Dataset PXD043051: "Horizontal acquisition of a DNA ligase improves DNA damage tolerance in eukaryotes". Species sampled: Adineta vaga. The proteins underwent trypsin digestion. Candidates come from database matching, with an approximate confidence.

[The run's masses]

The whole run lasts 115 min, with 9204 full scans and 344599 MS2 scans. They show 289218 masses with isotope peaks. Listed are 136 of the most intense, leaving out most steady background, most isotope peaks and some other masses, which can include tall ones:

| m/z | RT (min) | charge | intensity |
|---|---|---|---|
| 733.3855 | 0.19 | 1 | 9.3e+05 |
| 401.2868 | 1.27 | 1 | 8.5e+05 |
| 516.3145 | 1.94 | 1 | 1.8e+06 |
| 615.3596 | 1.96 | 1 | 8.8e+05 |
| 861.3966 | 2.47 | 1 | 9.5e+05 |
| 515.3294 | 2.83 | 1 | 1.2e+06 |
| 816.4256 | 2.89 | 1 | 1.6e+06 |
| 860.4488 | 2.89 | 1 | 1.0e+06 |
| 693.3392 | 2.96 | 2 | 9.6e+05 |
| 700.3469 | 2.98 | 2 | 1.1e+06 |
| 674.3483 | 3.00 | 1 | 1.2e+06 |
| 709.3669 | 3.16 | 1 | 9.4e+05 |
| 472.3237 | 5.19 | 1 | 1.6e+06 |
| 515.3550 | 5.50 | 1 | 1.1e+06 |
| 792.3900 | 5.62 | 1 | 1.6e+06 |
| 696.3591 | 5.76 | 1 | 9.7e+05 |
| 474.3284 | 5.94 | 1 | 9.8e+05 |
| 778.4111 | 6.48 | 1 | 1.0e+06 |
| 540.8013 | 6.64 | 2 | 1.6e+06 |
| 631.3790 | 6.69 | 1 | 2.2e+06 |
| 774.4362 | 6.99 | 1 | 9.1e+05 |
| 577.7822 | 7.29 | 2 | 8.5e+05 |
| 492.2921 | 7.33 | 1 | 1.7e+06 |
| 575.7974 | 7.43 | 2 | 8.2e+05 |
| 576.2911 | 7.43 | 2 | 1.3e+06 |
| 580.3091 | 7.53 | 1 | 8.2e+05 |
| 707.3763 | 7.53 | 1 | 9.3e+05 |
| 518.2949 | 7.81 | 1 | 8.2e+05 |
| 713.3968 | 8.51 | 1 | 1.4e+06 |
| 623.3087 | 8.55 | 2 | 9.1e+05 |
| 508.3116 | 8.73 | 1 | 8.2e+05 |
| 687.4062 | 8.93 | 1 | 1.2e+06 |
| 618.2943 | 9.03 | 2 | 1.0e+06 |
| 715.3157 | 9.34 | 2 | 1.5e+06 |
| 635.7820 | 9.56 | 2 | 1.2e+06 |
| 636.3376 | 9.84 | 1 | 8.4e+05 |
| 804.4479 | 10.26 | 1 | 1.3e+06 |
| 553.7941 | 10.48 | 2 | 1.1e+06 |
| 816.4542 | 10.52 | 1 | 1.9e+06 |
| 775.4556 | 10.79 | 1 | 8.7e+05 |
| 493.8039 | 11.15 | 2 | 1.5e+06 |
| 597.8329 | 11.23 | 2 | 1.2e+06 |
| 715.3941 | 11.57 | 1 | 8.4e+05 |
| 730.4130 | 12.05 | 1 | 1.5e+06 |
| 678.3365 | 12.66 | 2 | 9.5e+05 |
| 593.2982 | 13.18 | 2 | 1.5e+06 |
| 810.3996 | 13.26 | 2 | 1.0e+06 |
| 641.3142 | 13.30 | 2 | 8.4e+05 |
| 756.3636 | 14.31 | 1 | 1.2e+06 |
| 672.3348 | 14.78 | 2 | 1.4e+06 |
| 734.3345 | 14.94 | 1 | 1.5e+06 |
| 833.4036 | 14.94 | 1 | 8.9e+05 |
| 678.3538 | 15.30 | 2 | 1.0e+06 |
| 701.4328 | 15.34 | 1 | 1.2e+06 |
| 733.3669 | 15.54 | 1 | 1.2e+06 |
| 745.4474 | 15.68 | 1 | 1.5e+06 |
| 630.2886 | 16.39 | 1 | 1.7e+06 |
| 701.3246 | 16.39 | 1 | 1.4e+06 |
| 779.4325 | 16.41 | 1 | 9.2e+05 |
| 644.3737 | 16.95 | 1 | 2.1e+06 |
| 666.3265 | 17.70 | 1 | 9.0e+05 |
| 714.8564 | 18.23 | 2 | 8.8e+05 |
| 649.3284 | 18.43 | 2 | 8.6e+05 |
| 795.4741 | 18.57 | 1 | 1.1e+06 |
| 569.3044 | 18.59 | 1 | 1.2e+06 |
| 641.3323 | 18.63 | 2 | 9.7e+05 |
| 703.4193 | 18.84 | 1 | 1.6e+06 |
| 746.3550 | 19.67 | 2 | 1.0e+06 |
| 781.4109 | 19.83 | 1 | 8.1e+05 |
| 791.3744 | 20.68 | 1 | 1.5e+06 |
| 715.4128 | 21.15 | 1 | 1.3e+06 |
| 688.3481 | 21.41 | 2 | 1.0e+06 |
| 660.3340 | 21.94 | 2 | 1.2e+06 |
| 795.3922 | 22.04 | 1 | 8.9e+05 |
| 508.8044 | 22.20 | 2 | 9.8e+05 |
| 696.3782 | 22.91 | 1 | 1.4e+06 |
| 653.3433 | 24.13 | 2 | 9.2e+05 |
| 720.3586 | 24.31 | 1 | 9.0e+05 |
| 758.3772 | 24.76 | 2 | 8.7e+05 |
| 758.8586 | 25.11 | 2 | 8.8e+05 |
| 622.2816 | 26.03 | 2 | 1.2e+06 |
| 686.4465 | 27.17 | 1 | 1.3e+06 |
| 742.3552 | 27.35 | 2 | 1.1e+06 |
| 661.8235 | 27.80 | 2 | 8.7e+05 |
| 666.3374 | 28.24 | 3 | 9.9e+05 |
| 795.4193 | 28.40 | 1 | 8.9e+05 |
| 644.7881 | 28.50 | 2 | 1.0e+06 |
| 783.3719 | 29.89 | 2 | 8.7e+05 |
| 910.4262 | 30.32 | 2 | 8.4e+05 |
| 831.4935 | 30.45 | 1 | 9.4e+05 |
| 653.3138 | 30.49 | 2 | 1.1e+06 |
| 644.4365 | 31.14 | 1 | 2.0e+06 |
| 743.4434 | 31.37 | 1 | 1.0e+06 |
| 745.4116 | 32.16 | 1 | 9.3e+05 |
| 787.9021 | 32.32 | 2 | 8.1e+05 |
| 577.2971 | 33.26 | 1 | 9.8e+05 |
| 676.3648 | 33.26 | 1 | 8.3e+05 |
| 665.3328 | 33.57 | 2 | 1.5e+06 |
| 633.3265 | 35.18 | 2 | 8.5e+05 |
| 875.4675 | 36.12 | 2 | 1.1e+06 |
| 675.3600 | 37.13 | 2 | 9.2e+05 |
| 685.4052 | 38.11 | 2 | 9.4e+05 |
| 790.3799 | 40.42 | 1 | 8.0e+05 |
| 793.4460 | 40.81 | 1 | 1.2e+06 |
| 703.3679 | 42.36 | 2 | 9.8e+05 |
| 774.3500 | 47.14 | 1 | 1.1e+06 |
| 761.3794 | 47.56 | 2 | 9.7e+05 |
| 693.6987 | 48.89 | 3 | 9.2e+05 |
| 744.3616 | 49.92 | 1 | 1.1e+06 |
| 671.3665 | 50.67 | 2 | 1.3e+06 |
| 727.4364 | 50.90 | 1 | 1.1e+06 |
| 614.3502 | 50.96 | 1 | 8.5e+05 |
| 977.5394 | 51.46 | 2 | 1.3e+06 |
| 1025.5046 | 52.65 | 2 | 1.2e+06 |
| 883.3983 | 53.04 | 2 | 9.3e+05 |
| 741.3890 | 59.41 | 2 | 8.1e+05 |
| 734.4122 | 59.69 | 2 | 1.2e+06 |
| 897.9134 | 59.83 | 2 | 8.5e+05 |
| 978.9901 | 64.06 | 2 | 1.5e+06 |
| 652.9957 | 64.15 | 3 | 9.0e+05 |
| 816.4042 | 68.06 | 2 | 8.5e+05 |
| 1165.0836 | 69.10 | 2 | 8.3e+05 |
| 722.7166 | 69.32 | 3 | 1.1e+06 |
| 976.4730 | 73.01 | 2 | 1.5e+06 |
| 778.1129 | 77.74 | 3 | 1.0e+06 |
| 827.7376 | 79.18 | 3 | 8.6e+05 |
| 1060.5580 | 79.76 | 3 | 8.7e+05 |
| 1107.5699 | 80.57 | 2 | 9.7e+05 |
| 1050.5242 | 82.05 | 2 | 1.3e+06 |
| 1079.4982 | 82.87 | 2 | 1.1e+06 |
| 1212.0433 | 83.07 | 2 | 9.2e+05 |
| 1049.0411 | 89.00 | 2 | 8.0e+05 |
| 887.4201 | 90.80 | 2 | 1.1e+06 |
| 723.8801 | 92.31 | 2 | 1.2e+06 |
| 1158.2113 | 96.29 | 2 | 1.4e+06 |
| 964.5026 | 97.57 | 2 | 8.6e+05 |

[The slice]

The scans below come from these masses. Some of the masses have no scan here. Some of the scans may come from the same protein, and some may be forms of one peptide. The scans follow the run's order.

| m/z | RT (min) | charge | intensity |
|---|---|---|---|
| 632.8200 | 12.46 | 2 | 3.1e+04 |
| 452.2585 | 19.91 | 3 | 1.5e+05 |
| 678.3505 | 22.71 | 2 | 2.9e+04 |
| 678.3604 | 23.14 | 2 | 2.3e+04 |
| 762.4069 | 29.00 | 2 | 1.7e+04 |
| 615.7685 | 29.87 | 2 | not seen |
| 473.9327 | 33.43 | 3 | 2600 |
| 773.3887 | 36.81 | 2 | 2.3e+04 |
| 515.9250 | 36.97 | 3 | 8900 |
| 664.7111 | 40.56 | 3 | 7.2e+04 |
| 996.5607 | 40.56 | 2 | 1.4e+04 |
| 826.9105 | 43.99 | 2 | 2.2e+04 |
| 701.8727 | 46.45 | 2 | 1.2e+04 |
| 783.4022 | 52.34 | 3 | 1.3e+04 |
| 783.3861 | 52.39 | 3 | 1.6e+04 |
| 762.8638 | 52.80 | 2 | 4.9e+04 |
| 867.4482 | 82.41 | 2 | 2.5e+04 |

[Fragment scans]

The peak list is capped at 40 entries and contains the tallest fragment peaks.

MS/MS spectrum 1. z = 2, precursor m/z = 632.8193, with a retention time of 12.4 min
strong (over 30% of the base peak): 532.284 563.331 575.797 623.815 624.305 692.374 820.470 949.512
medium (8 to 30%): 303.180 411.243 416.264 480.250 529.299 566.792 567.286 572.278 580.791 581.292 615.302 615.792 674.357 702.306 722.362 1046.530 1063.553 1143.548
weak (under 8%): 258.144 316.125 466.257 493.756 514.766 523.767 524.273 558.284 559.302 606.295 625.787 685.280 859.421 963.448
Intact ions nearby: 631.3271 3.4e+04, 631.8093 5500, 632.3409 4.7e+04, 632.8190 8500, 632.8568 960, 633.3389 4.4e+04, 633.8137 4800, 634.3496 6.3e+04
Ion assignments: 258.144 -> internal EK | 303.180 -> y2 | 316.125 -> b3 | 416.264 -> y3 | 466.257 -> y7-18^2 | 523.767 -> y8-17^2 | 524.273 -> y8-17^2 13C | 532.284 -> y8^2 | 563.331 -> y4 | 566.792 -> y9-18^2 | 567.286 -> y9-17^2 | 575.797 -> y9^2 | 623.815 -> precursor-18^2 | 624.305 -> precursor-17^2 | 674.357 -> y5-18 | 685.280 -> b6-17 | 692.374 -> y5 | 702.306 -> b6 | 820.470 -> y6 | 949.512 -> y7 | 1046.530 -> y8-17 | 1063.553 -> y8
Peptide: NSNEKEFLQR (near certain)
From: Glutaredoxin domain-containing protein (EDS130_LOCUS15616, A0A814HWD4, Adineta ricciae)

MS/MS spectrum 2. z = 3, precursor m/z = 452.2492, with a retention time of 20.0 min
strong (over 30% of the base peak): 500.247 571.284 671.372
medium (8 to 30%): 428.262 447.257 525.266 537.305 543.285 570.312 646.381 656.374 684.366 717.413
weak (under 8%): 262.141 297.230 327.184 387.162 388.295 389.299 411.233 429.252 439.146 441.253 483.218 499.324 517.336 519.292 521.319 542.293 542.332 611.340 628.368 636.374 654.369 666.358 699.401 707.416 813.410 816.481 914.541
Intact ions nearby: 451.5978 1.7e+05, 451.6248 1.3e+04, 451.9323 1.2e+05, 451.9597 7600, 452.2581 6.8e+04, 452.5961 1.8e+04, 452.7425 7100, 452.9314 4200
Ion assignments: none
Peptide: unidentified

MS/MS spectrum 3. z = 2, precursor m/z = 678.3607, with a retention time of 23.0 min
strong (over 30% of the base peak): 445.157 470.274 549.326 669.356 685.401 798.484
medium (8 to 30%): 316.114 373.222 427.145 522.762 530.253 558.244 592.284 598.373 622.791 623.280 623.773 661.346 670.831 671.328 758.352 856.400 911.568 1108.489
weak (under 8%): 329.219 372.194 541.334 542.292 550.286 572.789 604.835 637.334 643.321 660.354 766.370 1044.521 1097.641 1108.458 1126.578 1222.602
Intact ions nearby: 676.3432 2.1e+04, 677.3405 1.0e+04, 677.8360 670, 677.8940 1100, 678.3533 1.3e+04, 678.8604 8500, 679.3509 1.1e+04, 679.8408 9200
Ion assignments: 316.114 -> b3 | 329.219 -> internal LSK | 373.222 -> y3 | 427.145 -> b4-18 | 445.157 -> b4 | 470.274 -> y4 | 549.326 -> y10^2 | 558.244 -> b5 | 598.373 -> y5 | 604.835 -> y11-18^2 | 669.356 -> precursor-18^2 | 671.328 -> b6 | 685.401 -> y6 | 758.352 -> b7 | 798.484 -> y7 | 911.568 -> y8 | 1097.641 -> y10
Peptide: EEGEILSKPPTR (near certain)
From: Uncharacterized protein (EDS130_LOCUS9738, A0A813ZMU0, Adineta ricciae)

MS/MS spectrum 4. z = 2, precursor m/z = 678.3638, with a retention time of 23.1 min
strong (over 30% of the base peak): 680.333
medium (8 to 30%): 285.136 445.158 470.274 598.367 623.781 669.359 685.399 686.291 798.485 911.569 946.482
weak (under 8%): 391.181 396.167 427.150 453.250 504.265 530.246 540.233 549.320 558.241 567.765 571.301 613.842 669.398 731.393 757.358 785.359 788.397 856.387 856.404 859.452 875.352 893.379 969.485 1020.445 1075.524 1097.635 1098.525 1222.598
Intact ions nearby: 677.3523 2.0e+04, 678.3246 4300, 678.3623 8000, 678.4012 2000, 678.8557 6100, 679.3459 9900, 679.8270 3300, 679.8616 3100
The same precursor as scan 3 and at about the same time. Shared peaks include scan 3's b5, y4, y5, y6, y7, y8, y10 and y10^2.
Ion assignments: 427.150 -> b4-18 | 445.158 -> b4 | 453.250 -> y4-17 | 470.274 -> y4 | 530.246 -> a5 | 540.233 -> b5-18 | 549.320 -> y10^2 | 558.241 -> b5 | 598.367 -> y5 | 613.842 -> y11^2 | 669.359 -> precursor-18^2 | 685.399 -> y6 | 798.485 -> y7 | 911.569 -> y8 | 1097.635 -> y10
Peptide: EEGEILSKPPTR (near certain)
From: Uncharacterized protein (EDS130_LOCUS9738, A0A813ZMU0, Adineta ricciae)

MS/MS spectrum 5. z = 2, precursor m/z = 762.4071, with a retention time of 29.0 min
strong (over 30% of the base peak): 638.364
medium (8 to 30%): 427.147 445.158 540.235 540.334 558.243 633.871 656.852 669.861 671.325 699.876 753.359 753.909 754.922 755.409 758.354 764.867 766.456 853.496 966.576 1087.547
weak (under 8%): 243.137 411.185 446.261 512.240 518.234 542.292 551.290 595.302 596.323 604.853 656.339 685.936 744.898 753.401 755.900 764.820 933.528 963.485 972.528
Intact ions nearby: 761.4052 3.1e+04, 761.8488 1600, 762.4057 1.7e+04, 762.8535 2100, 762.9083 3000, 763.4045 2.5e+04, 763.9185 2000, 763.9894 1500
Relative to scan 4, the neutral mass is about 168.09 Da heavier. Shared peaks include that scan's b4 and b5. Shifted by that mass: scan 4's y4 to 638.364 (y6 here), y5 to 766.456 (y7 here), y6 to 853.496 (y8 here), y7 to 966.576 (y9 here).
Ion assignments: 243.137 -> internal EI | 427.147 -> b4-18 | 445.158 -> b4 | 540.235 -> b5-18 | 540.334 -> y10^2 | 558.243 -> b5 | 604.853 -> y11^2 | 638.364 -> y6 | 671.325 -> b6 | 753.401 -> precursor-18^2 | 758.354 -> b7 | 766.456 -> y7 | 853.496 -> y8 | 966.576 -> y9
Peptide: EEGEILSKPPTRPA (very likely)
From: Uncharacterized protein (EDS130_LOCUS9738, A0A813ZMU0, Adineta ricciae)

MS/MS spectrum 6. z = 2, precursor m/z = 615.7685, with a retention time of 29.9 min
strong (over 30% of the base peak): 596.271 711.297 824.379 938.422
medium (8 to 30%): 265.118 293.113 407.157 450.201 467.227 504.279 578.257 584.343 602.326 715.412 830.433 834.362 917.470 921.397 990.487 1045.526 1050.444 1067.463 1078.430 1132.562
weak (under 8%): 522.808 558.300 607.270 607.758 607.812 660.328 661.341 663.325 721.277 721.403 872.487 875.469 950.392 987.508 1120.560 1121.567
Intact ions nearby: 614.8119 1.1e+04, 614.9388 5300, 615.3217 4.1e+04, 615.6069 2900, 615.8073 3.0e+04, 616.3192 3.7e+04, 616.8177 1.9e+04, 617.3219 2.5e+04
Ion assignments: 265.118 -> a2 | 293.113 -> b2 | 407.157 -> b3 | 450.201 -> y3-17 | 467.227 -> y3 | 578.257 -> y4-18 | 596.271 -> y4 | 711.297 -> y5 | 824.379 -> y6 | 921.397 -> y7-17 | 938.422 -> y7 | 1050.444 -> y8-17 | 1067.463 -> y8
Peptide: YENLDEYER (near certain)
From: Uncharacterized protein (EDS130_LOCUS9738, A0A813ZMU0, Adineta ricciae)

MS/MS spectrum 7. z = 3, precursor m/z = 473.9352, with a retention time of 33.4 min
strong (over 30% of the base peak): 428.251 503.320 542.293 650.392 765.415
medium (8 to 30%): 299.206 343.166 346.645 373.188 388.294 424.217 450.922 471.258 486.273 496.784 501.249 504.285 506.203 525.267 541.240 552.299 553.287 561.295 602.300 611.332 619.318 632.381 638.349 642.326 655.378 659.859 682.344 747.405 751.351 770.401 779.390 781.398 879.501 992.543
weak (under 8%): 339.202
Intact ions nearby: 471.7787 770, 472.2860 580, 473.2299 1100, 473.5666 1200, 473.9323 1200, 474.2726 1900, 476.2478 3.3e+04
Ion assignments: 299.206 -> b3 | 388.294 -> y3 | 428.251 -> b4 | 471.258 -> internal KVEN | 503.320 -> y4 | 504.285 -> internal FDKL | 525.267 -> b5-17 | 542.293 -> b5 | 552.299 -> y9-18^2 | 561.295 -> y9^2 | 632.381 -> y5-18 | 638.349 -> b6-17 | 650.392 -> y5 | 655.378 -> b6 | 747.405 -> y6-18 | 765.415 -> y6 | 770.401 -> b7 | 992.543 -> y8
Peptide: AKVENIDFDKLK (near certain)
From: Adenylosuccinate lyase C-terminal domain-containing protein (BJG266_LOCUS19877, A0A815GEF9, Adineta steineri)

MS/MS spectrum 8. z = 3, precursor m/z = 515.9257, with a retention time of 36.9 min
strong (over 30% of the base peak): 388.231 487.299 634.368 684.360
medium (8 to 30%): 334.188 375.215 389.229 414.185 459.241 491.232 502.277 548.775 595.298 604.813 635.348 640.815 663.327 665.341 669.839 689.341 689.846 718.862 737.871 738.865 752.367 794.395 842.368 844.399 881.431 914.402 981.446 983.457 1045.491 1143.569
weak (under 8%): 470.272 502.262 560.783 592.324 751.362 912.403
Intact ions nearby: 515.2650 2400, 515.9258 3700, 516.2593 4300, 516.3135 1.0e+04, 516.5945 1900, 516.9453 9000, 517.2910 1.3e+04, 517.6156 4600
Ion assignments: 334.188 -> internal PHV | 388.231 -> y3 | 470.272 -> y4-17 | 487.299 -> y4 | 502.277 -> b5 | 634.368 -> y5 | 640.815 -> y10^2 | 665.341 -> b6 | 689.341 -> y11^2 | 737.871 -> y12^2 | 752.367 -> b7 | 794.395 -> y6 | 881.431 -> y7 | 912.403 -> b8 | 1143.569 -> y9
Peptide: APPHVYSC[+57.0215]FVVNR (near certain)
From: Uncharacterized protein (EDS130_LOCUS9738, A0A813ZMU0, Adineta ricciae)

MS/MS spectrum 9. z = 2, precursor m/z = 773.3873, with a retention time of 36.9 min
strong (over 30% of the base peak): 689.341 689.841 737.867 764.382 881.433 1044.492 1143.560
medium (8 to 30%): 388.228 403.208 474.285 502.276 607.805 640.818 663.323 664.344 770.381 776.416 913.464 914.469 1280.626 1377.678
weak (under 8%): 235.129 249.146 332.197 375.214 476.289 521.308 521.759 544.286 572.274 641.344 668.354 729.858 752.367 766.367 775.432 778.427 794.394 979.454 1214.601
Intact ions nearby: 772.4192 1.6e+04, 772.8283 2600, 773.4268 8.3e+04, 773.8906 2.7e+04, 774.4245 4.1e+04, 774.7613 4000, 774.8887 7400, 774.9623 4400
The same neutral mass as scan 8, in a different charge state and at about the same time. The peaks in common include scan 8's b7, y3, y6, y7, y9, y10^2, y11^2 and y12^2.
Ion assignments: 375.214 -> a4 | 388.228 -> y3 | 403.208 -> b4 | 474.285 -> a5 | 502.276 -> b5 | 572.274 -> y9^2 | 640.818 -> y10^2 | 689.341 -> y11^2 | 689.841 -> y11^2 13C | 737.867 -> y12^2 | 752.367 -> b7 | 764.382 -> precursor-18^2 | 794.394 -> y6 | 881.433 -> y7 | 1044.492 -> y8 | 1143.560 -> y9 | 1280.626 -> y10 | 1377.678 -> y11
Peptide: APPHVYSC[+57.0215]FVVNR (near certain)
From: Uncharacterized protein (EDS130_LOCUS9738, A0A813ZMU0, Adineta ricciae)

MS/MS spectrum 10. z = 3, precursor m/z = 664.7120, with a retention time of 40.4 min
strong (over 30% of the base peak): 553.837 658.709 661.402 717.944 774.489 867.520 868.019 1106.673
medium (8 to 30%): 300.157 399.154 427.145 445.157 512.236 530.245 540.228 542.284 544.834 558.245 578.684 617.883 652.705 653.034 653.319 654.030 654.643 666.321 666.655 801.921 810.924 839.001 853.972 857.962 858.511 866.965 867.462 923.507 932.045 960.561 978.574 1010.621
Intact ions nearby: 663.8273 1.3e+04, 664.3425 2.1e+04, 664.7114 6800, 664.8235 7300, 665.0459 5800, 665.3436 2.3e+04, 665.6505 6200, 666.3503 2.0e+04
Against scan 5, the neutral mass is about 468.31 Da heavier. Recurring here: scan 5's b4 and b5. Shifted by that mass, divided by the ion's charge: that scan's y6 to 1106.673 (y10 here), y10^2 to 774.489 (y14^2 here), y11^2 to 839.001 (y15^2 here).
Ion assignments: 300.157 -> internal GEI | 427.145 -> b4-18 | 445.157 -> b4 | 530.245 -> a5 | 540.228 -> b5-18 | 544.834 -> y10-18^2 | 553.837 -> y10^2 | 558.245 -> b5 | 578.684 -> y16^3 | 617.883 -> y11^2 | 653.319 -> b6-18 | 658.709 -> precursor-18^3 | 661.402 -> y12^2 | 717.944 -> y13^2 | 774.489 -> y14^2 | 801.921 -> b15-17^2 | 839.001 -> y15^2 | 857.962 -> b16-18^2 | 858.511 -> y16-18^2 | 866.965 -> b16^2 | 867.462 -> b16^2 13C | 867.520 -> y16^2 | 868.019 -> y16^2 13C | 923.507 -> b17^2 | 932.045 -> y17^2 | 1106.673 -> y10
Peptide: EEGEILSKPPTRPANILK (near certain)
From: Uncharacterized protein (EDS130_LOCUS9738, A0A813ZMU0, Adineta ricciae)

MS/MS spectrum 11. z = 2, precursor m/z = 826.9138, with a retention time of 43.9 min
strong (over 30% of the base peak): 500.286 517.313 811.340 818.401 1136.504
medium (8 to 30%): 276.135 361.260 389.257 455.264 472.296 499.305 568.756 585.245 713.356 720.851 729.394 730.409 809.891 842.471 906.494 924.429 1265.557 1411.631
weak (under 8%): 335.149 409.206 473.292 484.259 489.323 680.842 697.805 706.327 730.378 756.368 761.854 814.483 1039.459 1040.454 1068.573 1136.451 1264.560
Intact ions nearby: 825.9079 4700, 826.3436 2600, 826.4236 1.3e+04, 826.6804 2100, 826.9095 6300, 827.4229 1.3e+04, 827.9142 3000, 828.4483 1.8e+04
Ion assignments: 276.135 -> internal FQ | 335.149 -> y2 | 361.260 -> a3 | 389.257 -> b3 | 499.305 -> b4-18 | 500.286 -> b4-17 | 517.313 -> b4 | 568.756 -> y9^2 | 585.245 -> y4 | 697.805 -> y11-17^2 | 729.394 -> b6 | 811.340 -> y6 | 814.483 -> a7 | 818.401 -> precursor-17^2 | 842.471 -> b7 | 924.429 -> y7 | 1039.459 -> y8 | 1040.454 -> y8 13C | 1068.573 -> b9 | 1136.504 -> y9 | 1264.560 -> y10 | 1265.557 -> y10 13C | 1411.631 -> y11
Peptide: KIFQPDLPESYC[+57.0215]R (near certain)
From: Uncharacterized protein (EDS130_LOCUS9738, A0A813ZMU0, Adineta ricciae)

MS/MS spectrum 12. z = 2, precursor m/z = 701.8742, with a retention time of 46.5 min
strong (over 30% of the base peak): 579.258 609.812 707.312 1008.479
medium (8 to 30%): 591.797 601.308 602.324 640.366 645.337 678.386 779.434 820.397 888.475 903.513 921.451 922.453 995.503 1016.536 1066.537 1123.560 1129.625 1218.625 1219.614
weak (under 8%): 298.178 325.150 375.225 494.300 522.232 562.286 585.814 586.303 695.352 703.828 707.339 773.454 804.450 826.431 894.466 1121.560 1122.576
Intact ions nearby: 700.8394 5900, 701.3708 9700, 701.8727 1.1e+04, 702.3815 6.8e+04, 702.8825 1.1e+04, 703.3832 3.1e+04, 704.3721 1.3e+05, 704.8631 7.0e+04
Ion assignments: 298.178 -> internal PIS | 522.232 -> y4 | 579.258 -> y5 | 601.308 -> y11-17^2 | 609.812 -> y11^2 | 640.366 -> internal PISTLQ | 645.337 -> y12^2 | 707.312 -> y6 | 820.397 -> y7 | 921.451 -> y8 | 922.453 -> y8 13C | 1008.479 -> y9 | 1121.560 -> y10 | 1218.625 -> y11
Peptide: LAPISTLQGESMR (near certain)
From: Uncharacterized protein (EDS130_LOCUS18503, A0A814LZB4, Adineta ricciae)

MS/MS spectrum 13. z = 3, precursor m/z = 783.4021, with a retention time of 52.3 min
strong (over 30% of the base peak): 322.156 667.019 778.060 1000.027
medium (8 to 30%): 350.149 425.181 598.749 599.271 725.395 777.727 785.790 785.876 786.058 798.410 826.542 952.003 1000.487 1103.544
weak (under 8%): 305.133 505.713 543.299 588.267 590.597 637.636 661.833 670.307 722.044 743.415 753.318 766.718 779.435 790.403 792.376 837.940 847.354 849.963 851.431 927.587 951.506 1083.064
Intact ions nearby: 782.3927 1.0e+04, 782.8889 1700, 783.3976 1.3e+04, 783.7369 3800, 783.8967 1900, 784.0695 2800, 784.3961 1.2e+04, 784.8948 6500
Ion assignments: 322.156 -> a2 | 350.149 -> b2 | 598.749 -> b9^2 | 667.019 -> y18^3 | 725.395 -> y13^2 | 753.318 -> b12-17^2 | 777.727 -> precursor-17^3 | 826.542 -> y8 | 927.587 -> y9 | 951.506 -> y17^2 | 952.003 -> y17^2 13C | 1000.027 -> y18^2
Peptide: WYPEVSHHC[+57.0215]PQTPIVLVGTK (very likely)
From: Uncharacterized protein (EDS130_LOCUS18503, A0A814LZB4, Adineta ricciae)

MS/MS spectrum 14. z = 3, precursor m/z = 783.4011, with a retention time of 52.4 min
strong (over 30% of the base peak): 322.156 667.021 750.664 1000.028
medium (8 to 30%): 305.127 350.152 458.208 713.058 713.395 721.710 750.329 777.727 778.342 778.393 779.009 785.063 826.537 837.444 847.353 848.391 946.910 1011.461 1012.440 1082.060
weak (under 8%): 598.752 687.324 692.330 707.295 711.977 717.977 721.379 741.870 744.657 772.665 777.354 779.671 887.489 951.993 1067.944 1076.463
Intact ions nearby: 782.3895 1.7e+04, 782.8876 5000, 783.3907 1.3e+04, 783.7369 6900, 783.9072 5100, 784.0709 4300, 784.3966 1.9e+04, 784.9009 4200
The same precursor as scan 13 and at about the same time. Shared peaks include that scan's b2, b9^2, y8, y18^2 and y18^3.
Ion assignments: 322.156 -> a2 | 350.152 -> b2 | 598.752 -> b9^2 | 667.021 -> y18^3 | 687.324 -> internal PEVSHH | 721.379 -> y19^3 | 721.710 -> y19^3 13C | 777.727 -> precursor-17^3 | 826.537 -> y8 | 837.444 -> y15^2 | 1000.028 -> y18^2
Peptide: WYPEVSHHC[+57.0215]PQTPIVLVGTK (toss-up)
From: Uncharacterized protein (EDS130_LOCUS18503, A0A814LZB4, Adineta ricciae), if the peptide is right

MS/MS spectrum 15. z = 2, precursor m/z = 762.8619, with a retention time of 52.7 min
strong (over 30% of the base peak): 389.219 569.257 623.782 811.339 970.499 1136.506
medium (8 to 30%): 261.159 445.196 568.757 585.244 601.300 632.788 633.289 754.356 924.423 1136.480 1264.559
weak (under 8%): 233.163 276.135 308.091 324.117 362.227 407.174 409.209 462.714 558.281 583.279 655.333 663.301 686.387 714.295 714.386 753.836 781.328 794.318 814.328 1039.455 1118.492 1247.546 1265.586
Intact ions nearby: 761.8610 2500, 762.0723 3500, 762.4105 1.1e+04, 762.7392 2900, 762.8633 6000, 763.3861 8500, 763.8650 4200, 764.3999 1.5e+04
Compared with scan 11, this peptide measures about 128.10 Da lighter. Recurring here: scan 11's y4, y6, y7, y8, y9, y9^2 and y10. Moved by the same mass: scan 11's b3 to 261.159 (b2 here), b4 to 389.219 (b3 here), b6 to 601.300 (b5 here).
Ion assignments: 233.163 -> a2 | 261.159 -> b2 | 276.135 -> internal FQ | 389.219 -> b3 | 462.714 -> y7^2 | 568.757 -> y9^2 | 569.257 -> y9^2 13C | 583.279 -> b5-18 | 585.244 -> y4 | 601.300 -> b5 | 623.782 -> y10-18^2 | 632.788 -> y10^2 | 633.289 -> y10^2 13C | 686.387 -> a6 | 714.295 -> y5 | 714.386 -> b6 | 754.356 -> precursor-17^2 | 794.318 -> y6-17 | 811.339 -> y6 | 924.423 -> y7 | 1039.455 -> y8 | 1118.492 -> y9-18 | 1136.506 -> y9 | 1247.546 -> y10-17 | 1264.559 -> y10
Peptide: IFQPDLPESYC[+57.0215]R (near certain)
From: Uncharacterized protein (EDS130_LOCUS9738, A0A813ZMU0, Adineta ricciae)

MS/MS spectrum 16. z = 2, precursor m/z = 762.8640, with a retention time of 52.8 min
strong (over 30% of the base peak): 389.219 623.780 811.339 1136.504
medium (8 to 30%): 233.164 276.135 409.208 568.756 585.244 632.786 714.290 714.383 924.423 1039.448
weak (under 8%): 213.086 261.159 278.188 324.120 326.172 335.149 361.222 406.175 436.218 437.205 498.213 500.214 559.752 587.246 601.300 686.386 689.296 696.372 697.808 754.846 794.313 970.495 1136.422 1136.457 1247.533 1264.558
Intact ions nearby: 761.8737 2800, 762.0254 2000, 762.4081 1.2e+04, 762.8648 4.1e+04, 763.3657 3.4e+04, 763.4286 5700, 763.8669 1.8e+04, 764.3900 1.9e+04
The same precursor as scan 15 and at about the same time. Recurring here: that scan's y5, y6, y7, y8, y9, y9^2, y10 and y10^2.
Ion assignments: 213.086 -> internal PD | 233.164 -> a2 | 261.159 -> b2 | 276.135 -> internal FQ | 326.172 -> internal PDL | 335.149 -> y2 | 361.222 -> a3 | 389.219 -> b3 | 406.175 -> y6^2 | 498.213 -> y3 | 559.752 -> y9-18^2 | 568.756 -> y9^2 | 585.244 -> y4 | 601.300 -> b5 | 623.780 -> y10-18^2 | 632.786 -> y10^2 | 686.386 -> a6 | 696.372 -> b6-18 | 697.808 -> y11-17^2 | 714.290 -> y5 | 714.383 -> b6 | 794.313 -> y6-17 | 811.339 -> y6 | 924.423 -> y7 | 1039.448 -> y8 | 1136.504 -> y9 | 1247.533 -> y10-17 | 1264.558 -> y10
Peptide: IFQPDLPESYC[+57.0215]R (near certain)
From: Uncharacterized protein (EDS130_LOCUS9738, A0A813ZMU0, Adineta ricciae)

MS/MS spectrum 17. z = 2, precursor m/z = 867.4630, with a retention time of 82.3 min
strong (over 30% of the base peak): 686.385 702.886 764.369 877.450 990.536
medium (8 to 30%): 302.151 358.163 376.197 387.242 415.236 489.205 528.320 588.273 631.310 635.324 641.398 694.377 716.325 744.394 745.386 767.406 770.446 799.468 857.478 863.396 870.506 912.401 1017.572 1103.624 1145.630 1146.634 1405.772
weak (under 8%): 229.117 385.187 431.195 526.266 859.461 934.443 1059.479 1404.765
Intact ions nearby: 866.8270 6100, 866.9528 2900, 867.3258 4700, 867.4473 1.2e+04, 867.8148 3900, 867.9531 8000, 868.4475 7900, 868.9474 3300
Ion assignments: none
Peptide: unassigned

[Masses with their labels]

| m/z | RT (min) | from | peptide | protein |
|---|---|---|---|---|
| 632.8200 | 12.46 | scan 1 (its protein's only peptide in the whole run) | NSNEKEFLQR | Glutaredoxin domain-containing protein (A0A814HWD4) (rests on one peptide) |
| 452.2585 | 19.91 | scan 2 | unlabelled | - |
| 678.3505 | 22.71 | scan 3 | EEGEILSKPPTR | Uncharacterized protein (A0A813ZMU0) |
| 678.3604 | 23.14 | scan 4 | EEGEILSKPPTR | Uncharacterized protein (A0A813ZMU0) |
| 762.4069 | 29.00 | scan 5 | EEGEILSKPPTRPA | Uncharacterized protein (A0A813ZMU0) |
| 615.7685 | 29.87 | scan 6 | YENLDEYER | Uncharacterized protein (A0A813ZMU0) |
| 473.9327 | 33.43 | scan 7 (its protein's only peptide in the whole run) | AKVENIDFDKLK | Adenylosuccinate lyase C-terminal domain-containing protein (A0A815GEF9) (rests on one peptide) |
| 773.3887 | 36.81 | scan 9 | APPHVYSC[+57.0215]FVVNR | Uncharacterized protein (A0A813ZMU0) |
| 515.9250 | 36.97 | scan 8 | APPHVYSC[+57.0215]FVVNR | Uncharacterized protein (A0A813ZMU0) |
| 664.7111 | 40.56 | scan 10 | EEGEILSKPPTRPANILK | Uncharacterized protein (A0A813ZMU0) |
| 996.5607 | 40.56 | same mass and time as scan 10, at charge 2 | EEGEILSKPPTRPANILK | Uncharacterized protein (A0A813ZMU0) |
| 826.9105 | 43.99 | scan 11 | KIFQPDLPESYC[+57.0215]R | Uncharacterized protein (A0A813ZMU0) |
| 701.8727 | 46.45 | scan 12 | LAPISTLQGESMR | Uncharacterized protein (A0A814LZB4) |
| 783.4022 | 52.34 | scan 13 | WYPEVSHHC[+57.0215]PQTPIVLVGTK | Uncharacterized protein (A0A814LZB4) |
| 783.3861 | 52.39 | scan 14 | WYPEVSHHC[+57.0215]PQTPIVLVGTK (uncertain) | Uncharacterized protein (A0A814LZB4), if the peptide is right |
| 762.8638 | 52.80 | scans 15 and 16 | IFQPDLPESYC[+57.0215]R | Uncharacterized protein (A0A813ZMU0) |
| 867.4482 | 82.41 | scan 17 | unlabelled | - |

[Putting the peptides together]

- Scans 3, 4, 5, 6, 8, 9, 10, 11, 15 and 16: 7 peptides of Uncharacterized protein (EDS130_LOCUS9738, A0A813ZMU0, Adineta ricciae). These scans cover residues 90-102, 141-153 and 193-219 of its 219 residues.
- Scans 12 and 13: 2 peptides of Uncharacterized protein (EDS130_LOCUS18503, A0A814LZB4, Adineta ricciae). These scans cover residues 97-116 and 134-146 of its 191 residues. Scan 14 may belong here too.